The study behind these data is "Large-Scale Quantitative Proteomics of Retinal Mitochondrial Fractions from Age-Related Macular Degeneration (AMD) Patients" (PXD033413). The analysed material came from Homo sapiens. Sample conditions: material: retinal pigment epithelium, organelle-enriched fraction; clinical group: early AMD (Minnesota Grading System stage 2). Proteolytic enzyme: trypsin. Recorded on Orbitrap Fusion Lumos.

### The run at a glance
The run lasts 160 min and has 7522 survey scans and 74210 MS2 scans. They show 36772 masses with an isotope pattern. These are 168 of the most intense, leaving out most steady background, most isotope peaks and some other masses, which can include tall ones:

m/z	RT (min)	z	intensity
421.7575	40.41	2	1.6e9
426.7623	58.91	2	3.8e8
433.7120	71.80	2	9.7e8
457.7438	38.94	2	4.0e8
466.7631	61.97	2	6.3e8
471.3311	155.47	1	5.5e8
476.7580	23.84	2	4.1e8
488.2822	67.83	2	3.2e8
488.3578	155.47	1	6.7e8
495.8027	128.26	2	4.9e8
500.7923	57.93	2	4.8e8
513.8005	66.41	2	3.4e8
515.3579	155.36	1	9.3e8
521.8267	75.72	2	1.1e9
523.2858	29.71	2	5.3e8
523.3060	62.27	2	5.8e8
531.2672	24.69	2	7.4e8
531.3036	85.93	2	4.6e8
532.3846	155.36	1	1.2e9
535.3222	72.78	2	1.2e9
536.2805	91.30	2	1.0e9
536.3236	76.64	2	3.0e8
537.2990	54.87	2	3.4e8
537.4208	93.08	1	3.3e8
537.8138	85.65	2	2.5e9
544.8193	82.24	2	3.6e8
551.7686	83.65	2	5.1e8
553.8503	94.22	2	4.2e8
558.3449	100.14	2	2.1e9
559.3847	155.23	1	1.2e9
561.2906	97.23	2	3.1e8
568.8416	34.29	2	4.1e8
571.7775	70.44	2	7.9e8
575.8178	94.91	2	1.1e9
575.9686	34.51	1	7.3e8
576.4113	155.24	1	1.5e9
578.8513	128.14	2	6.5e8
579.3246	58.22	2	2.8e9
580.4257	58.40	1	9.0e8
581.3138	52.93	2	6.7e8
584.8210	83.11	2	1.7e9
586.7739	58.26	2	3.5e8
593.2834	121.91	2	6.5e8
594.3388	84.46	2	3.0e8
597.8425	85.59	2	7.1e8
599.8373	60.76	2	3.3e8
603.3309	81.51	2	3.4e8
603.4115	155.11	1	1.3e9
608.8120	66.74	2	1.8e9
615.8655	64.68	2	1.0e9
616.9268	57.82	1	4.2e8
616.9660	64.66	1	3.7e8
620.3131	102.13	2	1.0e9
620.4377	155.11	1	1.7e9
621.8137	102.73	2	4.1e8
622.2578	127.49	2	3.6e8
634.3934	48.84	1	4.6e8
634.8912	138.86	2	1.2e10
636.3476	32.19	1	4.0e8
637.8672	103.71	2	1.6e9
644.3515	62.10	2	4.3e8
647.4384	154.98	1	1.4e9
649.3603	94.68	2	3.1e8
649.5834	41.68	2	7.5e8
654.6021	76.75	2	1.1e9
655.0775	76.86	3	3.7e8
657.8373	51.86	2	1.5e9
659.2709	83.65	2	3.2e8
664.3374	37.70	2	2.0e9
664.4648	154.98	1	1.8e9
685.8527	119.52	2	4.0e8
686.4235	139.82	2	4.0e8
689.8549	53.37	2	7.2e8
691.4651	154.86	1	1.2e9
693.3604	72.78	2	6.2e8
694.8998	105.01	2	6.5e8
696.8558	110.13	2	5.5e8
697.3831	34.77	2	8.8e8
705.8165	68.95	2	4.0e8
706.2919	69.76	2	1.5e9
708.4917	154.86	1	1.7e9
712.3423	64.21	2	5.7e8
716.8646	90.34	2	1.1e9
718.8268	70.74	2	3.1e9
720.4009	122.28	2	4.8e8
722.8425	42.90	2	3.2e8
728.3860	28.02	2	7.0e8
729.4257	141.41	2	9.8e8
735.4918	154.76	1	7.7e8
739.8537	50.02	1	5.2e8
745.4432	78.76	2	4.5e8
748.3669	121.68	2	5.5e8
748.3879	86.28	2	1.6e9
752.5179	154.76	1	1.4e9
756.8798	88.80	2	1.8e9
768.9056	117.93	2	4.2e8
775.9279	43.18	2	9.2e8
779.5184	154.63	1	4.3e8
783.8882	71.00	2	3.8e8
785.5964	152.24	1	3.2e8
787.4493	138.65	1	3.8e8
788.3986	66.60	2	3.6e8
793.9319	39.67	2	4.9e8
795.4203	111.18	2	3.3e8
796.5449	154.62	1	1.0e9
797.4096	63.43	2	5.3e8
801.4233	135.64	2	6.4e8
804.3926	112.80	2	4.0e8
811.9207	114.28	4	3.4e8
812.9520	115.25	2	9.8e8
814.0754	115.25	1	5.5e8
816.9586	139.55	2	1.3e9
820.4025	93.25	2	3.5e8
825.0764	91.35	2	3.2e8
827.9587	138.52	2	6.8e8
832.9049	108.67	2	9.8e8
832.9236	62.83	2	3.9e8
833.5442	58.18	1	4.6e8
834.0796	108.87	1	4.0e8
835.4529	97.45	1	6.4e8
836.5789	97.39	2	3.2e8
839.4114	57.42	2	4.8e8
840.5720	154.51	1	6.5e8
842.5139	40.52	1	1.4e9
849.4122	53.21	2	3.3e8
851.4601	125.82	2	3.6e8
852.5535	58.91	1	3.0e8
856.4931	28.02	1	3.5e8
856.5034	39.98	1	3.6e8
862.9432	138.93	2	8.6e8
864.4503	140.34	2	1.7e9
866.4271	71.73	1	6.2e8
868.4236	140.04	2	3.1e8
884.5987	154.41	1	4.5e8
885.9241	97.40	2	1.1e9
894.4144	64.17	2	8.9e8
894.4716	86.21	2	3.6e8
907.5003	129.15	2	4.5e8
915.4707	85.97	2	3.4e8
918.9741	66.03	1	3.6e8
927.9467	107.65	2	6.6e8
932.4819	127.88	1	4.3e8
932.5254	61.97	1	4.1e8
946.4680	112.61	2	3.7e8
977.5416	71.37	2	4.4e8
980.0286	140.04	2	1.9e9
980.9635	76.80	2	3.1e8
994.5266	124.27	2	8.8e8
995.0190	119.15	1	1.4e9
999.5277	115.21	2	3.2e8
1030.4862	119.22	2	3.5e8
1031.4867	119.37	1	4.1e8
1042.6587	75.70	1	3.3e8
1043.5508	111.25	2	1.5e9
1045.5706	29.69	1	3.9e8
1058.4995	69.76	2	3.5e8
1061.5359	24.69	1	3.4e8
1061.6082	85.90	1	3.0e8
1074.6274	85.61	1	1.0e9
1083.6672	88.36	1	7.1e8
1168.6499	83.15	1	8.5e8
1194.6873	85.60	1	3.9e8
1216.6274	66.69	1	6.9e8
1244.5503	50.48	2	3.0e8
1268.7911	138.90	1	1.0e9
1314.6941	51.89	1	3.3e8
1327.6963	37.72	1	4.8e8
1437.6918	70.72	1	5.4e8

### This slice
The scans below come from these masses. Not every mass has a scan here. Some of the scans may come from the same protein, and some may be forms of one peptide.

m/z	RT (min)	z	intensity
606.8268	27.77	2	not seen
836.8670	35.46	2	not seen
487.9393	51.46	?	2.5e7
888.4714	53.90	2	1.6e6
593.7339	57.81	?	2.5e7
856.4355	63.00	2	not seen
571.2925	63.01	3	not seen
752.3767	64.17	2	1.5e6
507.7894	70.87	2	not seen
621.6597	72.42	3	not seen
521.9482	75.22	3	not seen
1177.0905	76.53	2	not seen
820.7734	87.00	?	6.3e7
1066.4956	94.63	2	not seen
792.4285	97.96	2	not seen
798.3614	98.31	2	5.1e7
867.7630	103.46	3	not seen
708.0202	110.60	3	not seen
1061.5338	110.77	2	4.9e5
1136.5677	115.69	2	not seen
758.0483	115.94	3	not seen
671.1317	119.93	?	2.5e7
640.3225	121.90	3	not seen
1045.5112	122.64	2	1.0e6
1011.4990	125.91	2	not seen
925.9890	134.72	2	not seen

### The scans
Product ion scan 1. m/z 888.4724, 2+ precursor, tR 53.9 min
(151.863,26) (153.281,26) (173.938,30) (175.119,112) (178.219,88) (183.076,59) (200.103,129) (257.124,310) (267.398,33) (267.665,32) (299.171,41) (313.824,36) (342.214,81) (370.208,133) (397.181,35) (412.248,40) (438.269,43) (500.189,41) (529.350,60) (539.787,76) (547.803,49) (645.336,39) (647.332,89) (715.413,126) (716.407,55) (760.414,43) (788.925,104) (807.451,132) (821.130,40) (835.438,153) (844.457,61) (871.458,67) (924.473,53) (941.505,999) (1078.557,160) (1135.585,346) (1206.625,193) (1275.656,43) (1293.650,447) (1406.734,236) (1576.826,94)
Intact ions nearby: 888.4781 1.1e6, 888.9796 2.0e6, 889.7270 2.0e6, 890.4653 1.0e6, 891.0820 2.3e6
Sequence: AQGLLSAGHPEGEQIIR
Posterior probability: 0.99
Interpreted peaks: y1 175.119; y4 529.350; y6 715.413; y7 844.457; y8 941.505; y9 1078.557; y9(2+) 539.787; y10 1135.585; y11 1206.625; y12 1293.650; y12(2+) 647.332; y13 1406.734; y14(2+) 760.414; y15 1576.826; y15(2+) 788.925; b2 200.103; b3 257.124; b4 370.208; b9 835.438; y8-17 924.473; y12-18 1275.656; b2-17 183.076; a4 342.214; a9 807.451; internal-QGL 299.171

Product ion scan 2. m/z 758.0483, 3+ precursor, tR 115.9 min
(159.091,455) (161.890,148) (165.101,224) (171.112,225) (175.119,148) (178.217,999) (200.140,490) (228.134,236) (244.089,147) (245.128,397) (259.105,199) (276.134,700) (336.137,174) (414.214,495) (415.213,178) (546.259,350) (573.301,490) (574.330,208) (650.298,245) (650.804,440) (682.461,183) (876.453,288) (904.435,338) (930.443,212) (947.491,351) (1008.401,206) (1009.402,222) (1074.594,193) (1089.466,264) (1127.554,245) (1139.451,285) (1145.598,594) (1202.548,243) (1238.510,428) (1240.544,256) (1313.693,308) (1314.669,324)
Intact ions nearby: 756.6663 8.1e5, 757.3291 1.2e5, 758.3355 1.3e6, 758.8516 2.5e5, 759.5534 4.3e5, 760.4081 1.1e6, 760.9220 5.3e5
Sequence: NLWPFVSDPAPTASSQAAVSAR
Posterior probability: 0.90
Interpreted peaks: y1 175.119; y6 574.330; y9 876.453; y10 947.491; y12 1145.598; y12(2+) 573.301; y14 1313.693; b2 228.134; b3 414.214; b10 1127.554; a2 200.140; internal-PFVSD 546.259; immonium W 159.091

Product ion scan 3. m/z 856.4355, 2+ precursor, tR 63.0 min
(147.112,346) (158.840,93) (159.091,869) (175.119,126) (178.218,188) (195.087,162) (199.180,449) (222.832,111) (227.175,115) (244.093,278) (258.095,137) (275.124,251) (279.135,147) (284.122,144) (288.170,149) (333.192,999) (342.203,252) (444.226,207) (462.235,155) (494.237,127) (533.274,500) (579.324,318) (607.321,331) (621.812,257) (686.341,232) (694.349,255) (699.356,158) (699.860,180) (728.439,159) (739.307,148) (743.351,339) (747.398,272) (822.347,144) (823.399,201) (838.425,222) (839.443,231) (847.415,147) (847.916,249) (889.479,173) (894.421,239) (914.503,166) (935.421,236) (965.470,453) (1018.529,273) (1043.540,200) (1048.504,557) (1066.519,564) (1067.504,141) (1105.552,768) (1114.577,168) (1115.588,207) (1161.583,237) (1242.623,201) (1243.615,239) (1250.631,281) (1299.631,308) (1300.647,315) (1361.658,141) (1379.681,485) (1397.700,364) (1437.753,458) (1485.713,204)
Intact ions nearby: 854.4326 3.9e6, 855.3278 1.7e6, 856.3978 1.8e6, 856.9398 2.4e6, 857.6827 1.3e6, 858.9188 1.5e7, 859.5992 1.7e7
Sequence: LIDAGHSEAATIAEWK
Posterior probability: 0.99
Interpreted peaks: y1 147.112; y2 333.192; y3 462.235; y4 533.274; y6 747.398; y8 889.479; y9 1018.529; y10 1105.552; y11 1242.623; y11(2+) 621.812; y12 1299.631; y14 1485.713; y14(2+) 743.351; b2 227.175; b3 342.203; b6 607.321; b7 694.349; b8 823.399; b9 894.421; b10 965.470; b11 1066.519; b13 1250.631; b14 1379.681; y3-18 444.226; b11-18 1048.504; b12-18 1161.583; b14-18 1361.658; a2 199.180; a6 579.324; precursor-17(2+) 847.916; internal-GH 195.087; internal-DAG 244.093; immonium W 159.091

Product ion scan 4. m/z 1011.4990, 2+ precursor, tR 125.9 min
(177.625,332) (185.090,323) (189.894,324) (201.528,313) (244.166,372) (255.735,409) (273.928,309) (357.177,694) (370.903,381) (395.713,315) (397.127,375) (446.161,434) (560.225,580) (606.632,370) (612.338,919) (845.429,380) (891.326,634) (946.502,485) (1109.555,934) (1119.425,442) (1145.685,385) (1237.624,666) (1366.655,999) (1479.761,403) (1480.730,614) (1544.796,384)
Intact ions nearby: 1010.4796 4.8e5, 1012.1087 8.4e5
Sequence: IDQWLEQYTQAIETAGR
Posterior probability: 0.90
Interpreted peaks: y9 946.502; y10 1109.555; y11 1237.624; y12 1366.655; y13 1479.761; b3 357.177

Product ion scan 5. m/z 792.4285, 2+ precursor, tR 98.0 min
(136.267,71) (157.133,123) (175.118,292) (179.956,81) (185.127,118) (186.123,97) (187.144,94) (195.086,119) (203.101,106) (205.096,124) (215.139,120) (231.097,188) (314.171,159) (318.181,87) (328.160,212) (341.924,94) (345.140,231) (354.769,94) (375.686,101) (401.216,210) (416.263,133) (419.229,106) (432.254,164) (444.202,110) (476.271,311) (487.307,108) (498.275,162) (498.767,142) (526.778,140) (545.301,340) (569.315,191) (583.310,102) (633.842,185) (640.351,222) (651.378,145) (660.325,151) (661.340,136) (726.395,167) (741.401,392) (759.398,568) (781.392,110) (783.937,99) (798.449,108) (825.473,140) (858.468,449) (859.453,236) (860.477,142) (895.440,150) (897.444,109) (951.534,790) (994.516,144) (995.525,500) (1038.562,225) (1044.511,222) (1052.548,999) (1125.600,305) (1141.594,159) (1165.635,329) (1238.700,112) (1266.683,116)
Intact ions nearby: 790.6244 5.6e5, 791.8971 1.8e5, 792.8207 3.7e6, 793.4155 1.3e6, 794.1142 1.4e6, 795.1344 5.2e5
Sequence: FGLTLGHVVDEIQR
Posterior probability: 0.99
Interpreted peaks: y1 175.118; y3 416.263; y4 545.301; y5 660.325; y6 759.398; y7 858.468; y8 995.525; y8(2+) 498.275; y9 1052.548; y9(2+) 526.778; y10 1165.635; y10(2+) 583.310; y11 1266.683; y11(2+) 633.842; b2 205.096; b3 318.181; b4 419.229; b7 726.395; b8 825.473; y6-18 741.401; b4-18 401.216; internal-LT-28 187.144; internal-GH 195.086; internal-LT 215.139; internal-VVD 314.171

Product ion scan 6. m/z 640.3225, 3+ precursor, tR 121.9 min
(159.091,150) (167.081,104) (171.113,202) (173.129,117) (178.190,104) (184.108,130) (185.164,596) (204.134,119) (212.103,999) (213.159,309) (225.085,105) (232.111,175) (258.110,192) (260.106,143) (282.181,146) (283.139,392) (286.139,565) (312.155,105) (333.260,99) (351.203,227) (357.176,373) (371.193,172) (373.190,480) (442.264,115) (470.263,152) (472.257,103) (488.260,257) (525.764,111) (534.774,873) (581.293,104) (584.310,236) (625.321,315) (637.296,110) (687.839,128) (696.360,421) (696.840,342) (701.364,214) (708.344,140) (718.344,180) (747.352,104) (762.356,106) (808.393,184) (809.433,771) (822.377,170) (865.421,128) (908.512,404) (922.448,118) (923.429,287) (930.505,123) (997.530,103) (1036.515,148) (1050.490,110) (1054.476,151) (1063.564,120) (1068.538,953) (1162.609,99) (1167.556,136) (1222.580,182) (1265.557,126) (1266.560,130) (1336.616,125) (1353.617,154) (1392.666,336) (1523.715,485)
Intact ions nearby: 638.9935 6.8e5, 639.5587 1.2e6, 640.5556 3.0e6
Sequence: none found

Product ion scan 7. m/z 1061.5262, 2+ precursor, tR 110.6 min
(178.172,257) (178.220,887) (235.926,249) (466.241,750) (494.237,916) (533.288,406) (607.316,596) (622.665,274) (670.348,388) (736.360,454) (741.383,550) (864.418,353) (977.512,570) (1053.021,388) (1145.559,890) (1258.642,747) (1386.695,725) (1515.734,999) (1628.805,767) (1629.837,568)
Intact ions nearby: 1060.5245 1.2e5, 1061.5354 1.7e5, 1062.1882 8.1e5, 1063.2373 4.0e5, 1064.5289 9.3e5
Sequence: GLDAHLEQIFQEAHGMVAR
Posterior probability: 0.90
Interpreted peaks: y5 533.288; y6 670.348; y7 741.383; y10 1145.559; y11 1258.642; y12 1386.695; y13 1515.734; y14 1628.805; b5 494.237; b6 607.316; b7 736.360; b8 864.418; b9 977.512; a5 466.241; precursor-17(2+) 1053.021

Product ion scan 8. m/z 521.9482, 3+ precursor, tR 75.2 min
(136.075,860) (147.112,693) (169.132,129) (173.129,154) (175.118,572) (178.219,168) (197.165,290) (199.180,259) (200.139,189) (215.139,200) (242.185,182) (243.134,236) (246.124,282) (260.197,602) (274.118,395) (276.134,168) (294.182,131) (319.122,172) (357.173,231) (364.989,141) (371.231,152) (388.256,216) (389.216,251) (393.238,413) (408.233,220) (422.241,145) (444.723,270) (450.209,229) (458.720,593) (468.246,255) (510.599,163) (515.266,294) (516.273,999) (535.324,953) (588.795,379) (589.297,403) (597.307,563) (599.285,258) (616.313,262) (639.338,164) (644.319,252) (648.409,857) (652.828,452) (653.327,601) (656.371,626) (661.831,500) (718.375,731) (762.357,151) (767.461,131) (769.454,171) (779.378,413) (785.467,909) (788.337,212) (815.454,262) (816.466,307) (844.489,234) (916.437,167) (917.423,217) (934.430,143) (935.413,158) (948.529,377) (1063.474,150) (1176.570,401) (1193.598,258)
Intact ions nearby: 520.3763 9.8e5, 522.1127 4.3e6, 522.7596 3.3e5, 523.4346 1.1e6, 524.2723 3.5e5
Sequence: KLENMYHLFQLK
Posterior probability: 0.99
Interpreted peaks: y1 147.112; y2 260.197; y3 388.256; y4 535.324; y5 648.409; y6 785.467; y6(2+) 393.238; y7 948.529; y9 1193.598; y9(2+) 597.307; y10(2+) 661.831; y11(2+) 718.375; b2 242.185; b3 371.231; b5 616.313; b6 779.378; b7 916.437; b7(2+) 458.720; b8(2+) 515.266; b9 1176.570; b9(2+) 588.795; b10(2+) 652.828; y10-17(2+) 653.327; b4-17 468.246; b5-17 599.285; b6-17 762.357; b7-17(2+) 450.209; b10-17(2+) 644.319; precursor-17(3+) 516.273; internal-LE-28 215.139; internal-LE 243.134; internal-FQ 276.134; internal-LFQ 389.216; immonium Y 136.075; b9(2+) isotope 589.297

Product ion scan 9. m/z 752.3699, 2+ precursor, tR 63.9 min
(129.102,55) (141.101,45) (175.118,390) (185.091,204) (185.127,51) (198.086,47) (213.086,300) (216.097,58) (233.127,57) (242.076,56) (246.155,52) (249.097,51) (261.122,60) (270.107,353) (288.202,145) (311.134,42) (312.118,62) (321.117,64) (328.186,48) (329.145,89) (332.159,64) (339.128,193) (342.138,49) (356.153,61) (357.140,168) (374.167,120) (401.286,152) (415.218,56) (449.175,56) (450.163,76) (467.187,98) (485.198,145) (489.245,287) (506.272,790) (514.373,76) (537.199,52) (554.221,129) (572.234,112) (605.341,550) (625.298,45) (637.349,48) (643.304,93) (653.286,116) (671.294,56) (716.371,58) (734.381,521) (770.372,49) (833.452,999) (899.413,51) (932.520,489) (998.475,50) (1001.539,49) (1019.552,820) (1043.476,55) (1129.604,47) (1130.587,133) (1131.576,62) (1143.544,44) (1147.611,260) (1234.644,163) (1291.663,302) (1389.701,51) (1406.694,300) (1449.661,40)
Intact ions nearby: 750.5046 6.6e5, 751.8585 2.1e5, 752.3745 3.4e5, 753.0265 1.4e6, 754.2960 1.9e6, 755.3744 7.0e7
Sequence: PDGSQSVVEVPYAR
Posterior probability: 0.90
Interpreted peaks: y1 175.118; y2 246.155; y4 506.272; y5 605.341; y6 734.381; y7 833.452; y8 932.520; y9 1019.552; y10 1147.611; y11 1234.644; y12 1291.663; y13 1406.694; b2 213.086; b3 270.107; b4 357.140; b5 485.198; b6 572.234; b7 671.294; b8 770.372; b9 899.413; b10 998.475; y4-17 489.245; y6-18 716.371; y9-18 1001.539; y10-18 1129.604; y10-17 1130.587; b4-18 339.128; b5-18 467.187; b6-18 554.221; b7-18 653.286; a2 185.091; a4 329.145; a7 643.304; internal-SQ-18 198.086; internal-SQ 216.097; internal-PY-28 233.127; internal-PY 261.122; internal-VVE 328.186; internal-PYA 332.159; internal-SVVE 415.218

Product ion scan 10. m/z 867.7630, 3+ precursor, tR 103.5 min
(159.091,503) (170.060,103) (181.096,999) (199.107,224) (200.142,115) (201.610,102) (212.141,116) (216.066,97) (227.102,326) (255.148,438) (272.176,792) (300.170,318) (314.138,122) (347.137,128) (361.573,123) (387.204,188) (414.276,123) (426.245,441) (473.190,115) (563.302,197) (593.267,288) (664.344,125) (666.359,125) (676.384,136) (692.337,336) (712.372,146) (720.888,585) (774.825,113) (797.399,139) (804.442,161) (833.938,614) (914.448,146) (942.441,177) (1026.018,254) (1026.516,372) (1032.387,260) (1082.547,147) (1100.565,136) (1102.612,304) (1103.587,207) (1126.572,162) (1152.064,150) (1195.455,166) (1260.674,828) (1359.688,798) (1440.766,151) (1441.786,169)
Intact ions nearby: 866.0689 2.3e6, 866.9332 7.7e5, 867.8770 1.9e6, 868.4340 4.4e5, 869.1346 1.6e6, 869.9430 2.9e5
Sequence: WLSYPETQHVPLSQHMLGFAMK isolated at M+1
Posterior probability: 0.90
Interpreted peaks: y6 666.359; y7 797.399; y12 1359.688; y18(2+) 1026.018; b2 300.170; b3 387.204; b19(2+) 1126.572; y13-18 1440.766; y13-18(2+) 720.888; a2 272.176; internal-PETQH 593.267; internal-PETQHV 692.337; immonium W 159.091; y18(2+) isotope 1026.516

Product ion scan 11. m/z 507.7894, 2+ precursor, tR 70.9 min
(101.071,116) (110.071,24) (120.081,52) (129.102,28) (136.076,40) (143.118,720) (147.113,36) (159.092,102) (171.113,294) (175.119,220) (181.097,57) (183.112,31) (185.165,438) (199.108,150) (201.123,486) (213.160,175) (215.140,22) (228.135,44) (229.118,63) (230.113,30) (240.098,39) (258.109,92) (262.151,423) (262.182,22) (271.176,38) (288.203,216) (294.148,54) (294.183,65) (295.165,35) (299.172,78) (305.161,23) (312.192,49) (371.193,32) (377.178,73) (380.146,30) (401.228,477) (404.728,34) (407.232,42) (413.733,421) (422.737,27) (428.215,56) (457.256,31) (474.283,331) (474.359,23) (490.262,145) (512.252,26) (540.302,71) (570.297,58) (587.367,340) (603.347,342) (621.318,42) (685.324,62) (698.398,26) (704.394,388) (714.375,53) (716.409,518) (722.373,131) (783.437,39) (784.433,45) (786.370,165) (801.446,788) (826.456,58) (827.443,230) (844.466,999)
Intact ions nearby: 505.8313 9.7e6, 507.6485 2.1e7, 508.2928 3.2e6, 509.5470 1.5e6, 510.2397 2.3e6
Sequence: AVQELWLR
Posterior probability: 0.99
Interpreted peaks: y1 175.119; y2 288.203; y3 474.283; y4 587.367; y5 716.409; y6 844.466; y6(2+) 422.737; b2 171.113; b3 299.172; b4 428.215; y3-17 457.256; y5-18 698.398; y6-18 826.456; y6-17 827.443; y6-18(2+) 413.733; a2 143.118; a3 271.176; internal-VQ 228.135; internal-QE-28 230.113; internal-QE-18 240.098; internal-QE 258.109; internal-QEL 371.193; immonium Q 101.071; immonium W 159.092
Probable second peptide in the scan: VLPTLLDSR (2+, m/z 507.30): b2 213.160; y2 262.151; y3 377.178; y4 490.262; y5 603.347; y6 704.394; y7 801.446

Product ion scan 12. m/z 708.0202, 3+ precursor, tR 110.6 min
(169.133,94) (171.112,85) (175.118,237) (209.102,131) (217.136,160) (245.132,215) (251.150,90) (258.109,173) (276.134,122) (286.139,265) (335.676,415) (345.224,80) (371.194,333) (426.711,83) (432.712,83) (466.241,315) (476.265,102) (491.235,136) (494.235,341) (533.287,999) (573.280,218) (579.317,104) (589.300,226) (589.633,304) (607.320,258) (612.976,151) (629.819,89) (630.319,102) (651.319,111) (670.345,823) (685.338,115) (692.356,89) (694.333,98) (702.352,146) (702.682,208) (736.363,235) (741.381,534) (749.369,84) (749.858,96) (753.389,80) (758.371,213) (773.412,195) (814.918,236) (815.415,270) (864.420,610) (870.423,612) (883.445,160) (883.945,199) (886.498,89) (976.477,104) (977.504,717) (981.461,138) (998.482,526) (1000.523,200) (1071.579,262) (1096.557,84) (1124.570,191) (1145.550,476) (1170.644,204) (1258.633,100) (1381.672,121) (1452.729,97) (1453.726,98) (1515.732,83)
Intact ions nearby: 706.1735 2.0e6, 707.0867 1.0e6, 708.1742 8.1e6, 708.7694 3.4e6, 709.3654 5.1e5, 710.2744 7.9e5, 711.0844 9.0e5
Same neutral mass as scan 7, in a different charge state and at about the same time. The peaks in common include that scan's b8, b9, y5, y6, y7, y10, y11 and y13.
Sequence: GLDAHLEQIFQEAHGMVAR
Posterior probability: 0.99
Interpreted peaks: y1 175.118; y3 345.224; y4 476.265; y5 533.287; y6 670.345; y6(2+) 335.676; y7 741.381; y7(2+) 371.194; y8 870.423; y9 998.482; y10 1145.550; y10(2+) 573.280; y11 1258.633; y11(2+) 629.819; y13 1515.732; y13(2+) 758.371; y14(2+) 814.918; y15(2+) 883.445; y16(3+) 612.976; y17(2+) 976.477; y17(3+) 651.319; b2 171.112; b3 286.139; b5 494.235; b6 607.320; b7 736.363; b8 864.420; b8(2+) 432.712; b9 977.504; b10 1124.570; b12 1381.672; y8-18(2+) 426.711; y9-17 981.461; y9-17(2+) 491.235; y12-17(2+) 685.338; y13-18(2+) 749.369; y13-17(2+) 749.858; a5 466.241; precursor-17(3+) 702.352; internal-AH 209.102; internal-HL 251.150; internal-EQ 258.109; internal-FQ 276.134; y11(2+) isotope 630.319; precursor-17(3+) isotope 702.682; y14(2+) isotope 815.415; y15(2+) isotope 883.945

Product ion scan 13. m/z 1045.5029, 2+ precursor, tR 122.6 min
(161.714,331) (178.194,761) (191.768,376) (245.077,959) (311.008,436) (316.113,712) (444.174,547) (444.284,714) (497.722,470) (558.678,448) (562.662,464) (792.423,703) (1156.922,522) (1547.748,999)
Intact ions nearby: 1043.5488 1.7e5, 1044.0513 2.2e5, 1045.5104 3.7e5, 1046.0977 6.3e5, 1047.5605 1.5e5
Sequence: DEAQVEQDAQALFQAGELK
Posterior probability: 0.90
Interpreted peaks: y7 792.423; y14 1547.748; b2 245.077; b3 316.113; b4 444.174

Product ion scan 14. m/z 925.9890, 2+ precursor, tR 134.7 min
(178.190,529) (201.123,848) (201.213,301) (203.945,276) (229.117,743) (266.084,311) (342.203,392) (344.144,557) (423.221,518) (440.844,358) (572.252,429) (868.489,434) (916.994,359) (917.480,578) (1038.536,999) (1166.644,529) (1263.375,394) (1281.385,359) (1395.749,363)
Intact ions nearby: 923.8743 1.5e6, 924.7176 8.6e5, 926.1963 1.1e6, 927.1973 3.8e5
Sequence: DLLDDLKSELTGKFEK
Posterior probability: 0.90
Interpreted peaks: y3 423.221; y9 1038.536; y10 1166.644; y15(2+) 868.489; b2 229.117; b3 342.203; b5 572.252; a2 201.123; precursor-18(2+) 916.994; precursor-17(2+) 917.480; internal-LDD 344.144

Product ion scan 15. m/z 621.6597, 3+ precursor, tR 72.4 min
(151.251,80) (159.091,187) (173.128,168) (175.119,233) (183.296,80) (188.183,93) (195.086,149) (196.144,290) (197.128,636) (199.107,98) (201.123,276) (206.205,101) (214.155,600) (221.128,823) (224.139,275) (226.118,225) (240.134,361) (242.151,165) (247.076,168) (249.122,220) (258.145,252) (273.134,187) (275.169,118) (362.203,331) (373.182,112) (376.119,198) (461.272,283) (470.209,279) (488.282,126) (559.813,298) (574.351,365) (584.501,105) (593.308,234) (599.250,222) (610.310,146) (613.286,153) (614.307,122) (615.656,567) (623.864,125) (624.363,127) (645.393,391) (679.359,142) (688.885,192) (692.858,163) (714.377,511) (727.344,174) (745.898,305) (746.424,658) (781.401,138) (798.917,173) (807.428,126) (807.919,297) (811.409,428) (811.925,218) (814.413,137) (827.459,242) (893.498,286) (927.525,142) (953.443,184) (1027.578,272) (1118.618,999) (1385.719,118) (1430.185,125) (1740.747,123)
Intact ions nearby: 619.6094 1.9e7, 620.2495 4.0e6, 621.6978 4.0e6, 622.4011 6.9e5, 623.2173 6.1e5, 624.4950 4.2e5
Sequence: QLMDEKPQFTALVSQK
Posterior probability: 0.99
Interpreted peaks: y2 275.169; y3 362.203; y4 461.272; y5 574.351; y6 645.393; y8 893.498; y10 1118.618; y10(2+) 559.813; y11(2+) 623.864; y13(2+) 745.898; y14(2+) 811.409; b2 242.151; b6(2+) 373.182; y2-17 258.145; b2-18 224.139; b4-18 470.209; b5-18 599.250; b6-18 727.344; b8-17 953.443; b12-18(2+) 692.858; a2 214.155; precursor-18(3+) 615.656; internal-PQ 226.118; internal-MD 247.076; internal-MDE 376.119; y11(2+) isotope 624.363
Probable second peptide in the scan: TFAYTNHTVLPEALER (3+, m/z 621.32): y1 175.119; b2 249.122; y4 488.282; y6 714.377; y7 827.459; y9 1027.578

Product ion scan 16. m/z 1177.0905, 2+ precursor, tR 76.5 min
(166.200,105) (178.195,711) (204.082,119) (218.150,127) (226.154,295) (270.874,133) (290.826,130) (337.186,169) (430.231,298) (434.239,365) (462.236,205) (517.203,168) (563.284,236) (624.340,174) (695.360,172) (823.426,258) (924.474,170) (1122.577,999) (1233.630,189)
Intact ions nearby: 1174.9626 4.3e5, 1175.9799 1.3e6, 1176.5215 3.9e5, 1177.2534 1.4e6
Sequence: (-17.03)-QPGPVTNGQLQQPTTGAASGGYIK
Posterior probability: 0.90
Interpreted peaks: y6 624.340; y7 695.360; y9 823.426; y10 924.474; y12 1122.577; b5 462.236; b6 563.284; y13-17 1233.630; a5 434.239

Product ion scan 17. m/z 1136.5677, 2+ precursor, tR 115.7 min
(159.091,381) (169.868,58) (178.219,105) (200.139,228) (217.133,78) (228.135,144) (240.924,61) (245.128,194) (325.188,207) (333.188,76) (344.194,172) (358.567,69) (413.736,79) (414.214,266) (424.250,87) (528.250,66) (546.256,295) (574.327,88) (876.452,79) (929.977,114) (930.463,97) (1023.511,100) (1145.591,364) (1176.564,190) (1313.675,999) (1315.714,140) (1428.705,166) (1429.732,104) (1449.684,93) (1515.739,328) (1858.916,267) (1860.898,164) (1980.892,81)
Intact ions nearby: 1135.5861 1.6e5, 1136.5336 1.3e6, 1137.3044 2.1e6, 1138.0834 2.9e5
The same neutral mass as scan 2, at another charge and at about the same time. Recurring here: that scan's b2, b3, y6, y9, y12 and y14.
Sequence: NLWPFVSDPAPTASSQAAVSAR
Posterior probability: 0.90
Interpreted peaks: y3 333.188; y6 574.327; y9 876.452; y12 1145.591; y14 1313.675; y15 1428.705; y16 1515.739; y19 1858.916; y19(2+) 929.977; b2 228.135; b3 414.214; y10-17 930.463; a2 200.139; internal-PF-28 217.133; internal-PF 245.128; internal-PFV 344.194; internal-PFVSD 546.256; immonium W 159.091

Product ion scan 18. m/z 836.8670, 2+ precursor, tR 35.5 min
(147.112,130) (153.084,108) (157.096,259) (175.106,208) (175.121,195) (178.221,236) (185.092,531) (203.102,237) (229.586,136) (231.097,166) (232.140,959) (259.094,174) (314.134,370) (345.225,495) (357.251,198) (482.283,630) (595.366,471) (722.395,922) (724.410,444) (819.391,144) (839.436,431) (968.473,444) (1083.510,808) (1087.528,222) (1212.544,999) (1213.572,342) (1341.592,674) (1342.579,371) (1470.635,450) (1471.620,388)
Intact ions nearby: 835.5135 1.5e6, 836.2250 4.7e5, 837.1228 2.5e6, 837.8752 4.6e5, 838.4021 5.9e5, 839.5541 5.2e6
Sequence: TTEEEDEDELHIGR
Posterior probability: 0.99
Interpreted peaks: y1 175.121; y2 232.140; y3 345.225; y4 482.283; y5 595.366; y6 724.410; y7 839.436; y8 968.473; y9 1083.510; y10 1212.544; y11 1341.592; y12 1470.635; b2 203.102; b2-18 185.092; b3-18 314.134; a2 175.106; internal-TE 231.097; internal-EE 259.094

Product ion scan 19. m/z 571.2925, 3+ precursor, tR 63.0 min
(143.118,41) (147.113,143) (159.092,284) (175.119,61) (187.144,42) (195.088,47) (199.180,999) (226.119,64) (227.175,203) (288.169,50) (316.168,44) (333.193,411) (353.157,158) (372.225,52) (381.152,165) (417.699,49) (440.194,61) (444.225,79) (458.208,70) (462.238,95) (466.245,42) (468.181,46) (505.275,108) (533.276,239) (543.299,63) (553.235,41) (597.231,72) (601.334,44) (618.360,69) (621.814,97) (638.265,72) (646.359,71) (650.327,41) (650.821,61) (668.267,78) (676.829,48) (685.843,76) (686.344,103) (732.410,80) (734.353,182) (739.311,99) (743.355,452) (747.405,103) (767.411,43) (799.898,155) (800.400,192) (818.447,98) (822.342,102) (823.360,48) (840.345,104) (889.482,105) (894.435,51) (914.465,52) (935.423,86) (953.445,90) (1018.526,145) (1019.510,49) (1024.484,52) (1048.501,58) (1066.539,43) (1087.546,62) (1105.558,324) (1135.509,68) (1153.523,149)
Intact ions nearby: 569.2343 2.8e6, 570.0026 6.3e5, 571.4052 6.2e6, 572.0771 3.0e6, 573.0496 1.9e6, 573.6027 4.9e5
Same neutral mass as scan 3, in a different charge state and at about the same time. Recurring here: scan 3's y3, y4, y6, y8, y9, y10, y11(2+) and y14(2+).
Sequence: LIDAGHSEAATIAEWK
Posterior probability: 0.99
Interpreted peaks: y1 147.113; y2 333.193; y3 462.238; y4 533.276; y5 646.359; y6 747.405; y7 818.447; y8 889.482; y9 1018.526; y10 1105.558; y11(2+) 621.814; y12(2+) 650.327; y13(2+) 685.843; y14(2+) 743.355; y15(2+) 799.898; b2 227.175; b9 894.435; y2-17 316.168; y3-18 444.225; y10-18 1087.546; y14-18(2+) 734.353; b11-18 1048.501; a2 199.180; internal-GH 195.088; internal-AGHS 353.157; internal-DAGH 381.152; immonium W 159.092; y13(2+) isotope 686.344; y15(2+) isotope 800.400

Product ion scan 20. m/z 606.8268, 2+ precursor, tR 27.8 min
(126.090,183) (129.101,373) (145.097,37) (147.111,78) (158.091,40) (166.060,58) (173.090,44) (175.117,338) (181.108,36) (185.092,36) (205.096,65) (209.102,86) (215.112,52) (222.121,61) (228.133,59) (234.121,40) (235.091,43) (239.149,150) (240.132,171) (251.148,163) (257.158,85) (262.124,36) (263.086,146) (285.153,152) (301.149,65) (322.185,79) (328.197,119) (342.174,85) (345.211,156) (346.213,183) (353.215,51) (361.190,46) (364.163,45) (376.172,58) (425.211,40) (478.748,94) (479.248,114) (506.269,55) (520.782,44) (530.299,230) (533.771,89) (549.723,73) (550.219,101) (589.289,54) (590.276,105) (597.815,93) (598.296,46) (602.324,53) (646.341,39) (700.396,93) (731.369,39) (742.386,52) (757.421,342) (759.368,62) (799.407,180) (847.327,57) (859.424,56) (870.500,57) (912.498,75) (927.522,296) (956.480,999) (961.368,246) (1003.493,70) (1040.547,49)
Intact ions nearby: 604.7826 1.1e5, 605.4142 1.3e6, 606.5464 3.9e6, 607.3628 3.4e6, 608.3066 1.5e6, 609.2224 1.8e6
Sequence: TAQIGHVYPAR
Posterior probability: 0.90
Interpreted peaks: y1 175.117; y4 506.269; y6 742.386; y7 799.407; y8 912.498; y9 1040.547; y9(2+) 520.782; b2 173.090; b3 301.149; y1-17 158.091; a2 145.097; precursor-18(2+) 597.815

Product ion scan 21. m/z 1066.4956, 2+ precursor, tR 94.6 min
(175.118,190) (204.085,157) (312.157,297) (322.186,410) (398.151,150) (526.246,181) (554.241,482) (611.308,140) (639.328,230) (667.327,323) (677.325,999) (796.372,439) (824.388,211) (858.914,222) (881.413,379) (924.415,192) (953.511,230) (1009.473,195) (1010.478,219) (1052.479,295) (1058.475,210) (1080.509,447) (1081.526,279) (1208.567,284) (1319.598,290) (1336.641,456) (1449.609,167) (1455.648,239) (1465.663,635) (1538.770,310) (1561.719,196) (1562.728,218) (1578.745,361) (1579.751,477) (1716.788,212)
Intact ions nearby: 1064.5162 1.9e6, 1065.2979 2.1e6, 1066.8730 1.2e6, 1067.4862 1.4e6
Sequence: GVMEHLEQQAQGFPEEFR
Posterior probability: 0.99
Interpreted peaks: y1 175.118; y2 322.186; y5 677.325; y6 824.388; y7 881.413; y8 1009.473; y9 1080.509; y10 1208.567; y11 1336.641; y12 1465.663; y13 1578.745; b5 554.241; b6 667.327; b7 796.372; b8 924.415; b9 1052.479; b13 1455.648; y11-17 1319.598; y13-17 1561.719; a5 526.246; a6 639.328; internal-MEH 398.151; y8 isotope 1010.478; y13-17 isotope 1562.728; y13 isotope 1579.751

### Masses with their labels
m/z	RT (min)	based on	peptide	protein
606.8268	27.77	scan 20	TAQIGHVYPAR	a variant or close relative of LRP8
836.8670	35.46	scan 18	TTEEEDEDELHIGR	LRP8
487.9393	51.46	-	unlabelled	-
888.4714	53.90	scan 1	AQGLLSAGHPEGEQIIR	SPTB
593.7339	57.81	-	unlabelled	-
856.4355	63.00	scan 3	LIDAGHSEAATIAEWK	SPTB
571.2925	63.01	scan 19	LIDAGHSEAATIAEWK	SPTB
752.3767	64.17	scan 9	PDGSQSVVEVPYAR	CNPY2
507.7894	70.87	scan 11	AVQELWLR	ECI1
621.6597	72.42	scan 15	QLMDEKPQFTALVSQK	SPTB
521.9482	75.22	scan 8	KLENMYHLFQLK	SPTB
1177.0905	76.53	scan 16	(-17.03)-QPGPVTNGQLQQPTTGAASGGYIK	SNAP23
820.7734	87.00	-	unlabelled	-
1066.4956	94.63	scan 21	GVMEHLEQQAQGFPEEFR	SPTB
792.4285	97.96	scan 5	FGLTLGHVVDEIQR	EHHADH
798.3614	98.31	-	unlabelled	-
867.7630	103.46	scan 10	WLSYPETQHVPLSQHMLGFAMK isolated at M+1	CYP20A1
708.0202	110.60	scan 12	GLDAHLEQIFQEAHGMVAR	SPTB
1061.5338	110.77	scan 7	GLDAHLEQIFQEAHGMVAR	SPTB
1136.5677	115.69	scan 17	NLWPFVSDPAPTASSQAAVSAR	STXBP2
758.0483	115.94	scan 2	NLWPFVSDPAPTASSQAAVSAR	STXBP2
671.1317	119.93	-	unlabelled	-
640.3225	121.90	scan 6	unlabelled	-
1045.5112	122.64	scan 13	DEAQVEQDAQALFQAGELK	ANXA5
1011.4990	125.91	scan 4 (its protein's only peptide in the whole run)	IDQWLEQYTQAIETAGR	LSP1 (rests on one peptide)
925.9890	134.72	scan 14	DLLDDLKSELTGKFEK	ANXA5

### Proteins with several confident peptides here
- Scans 1, 3, 7, 8, 12, 15, 19 and 21: 6 peptides of Spectrin beta chain, erythrocytic (SPTB, P11277). These scans cover residues 688-706, 797-814, 1338-1353, 1647-1663, 1685-1696 and 1757-1772 of its 2137 residues.
- Scans 13 and 14: 2 peptides of Annexin A5 (ANXA5, P08758). These scans cover residues 64-79 and 168-186 of its 320 residues.
- Scans 18 and 20: 2 peptides of Low-density lipoprotein receptor-related protein 8 (LRP8, Q14114) or of its close relatives.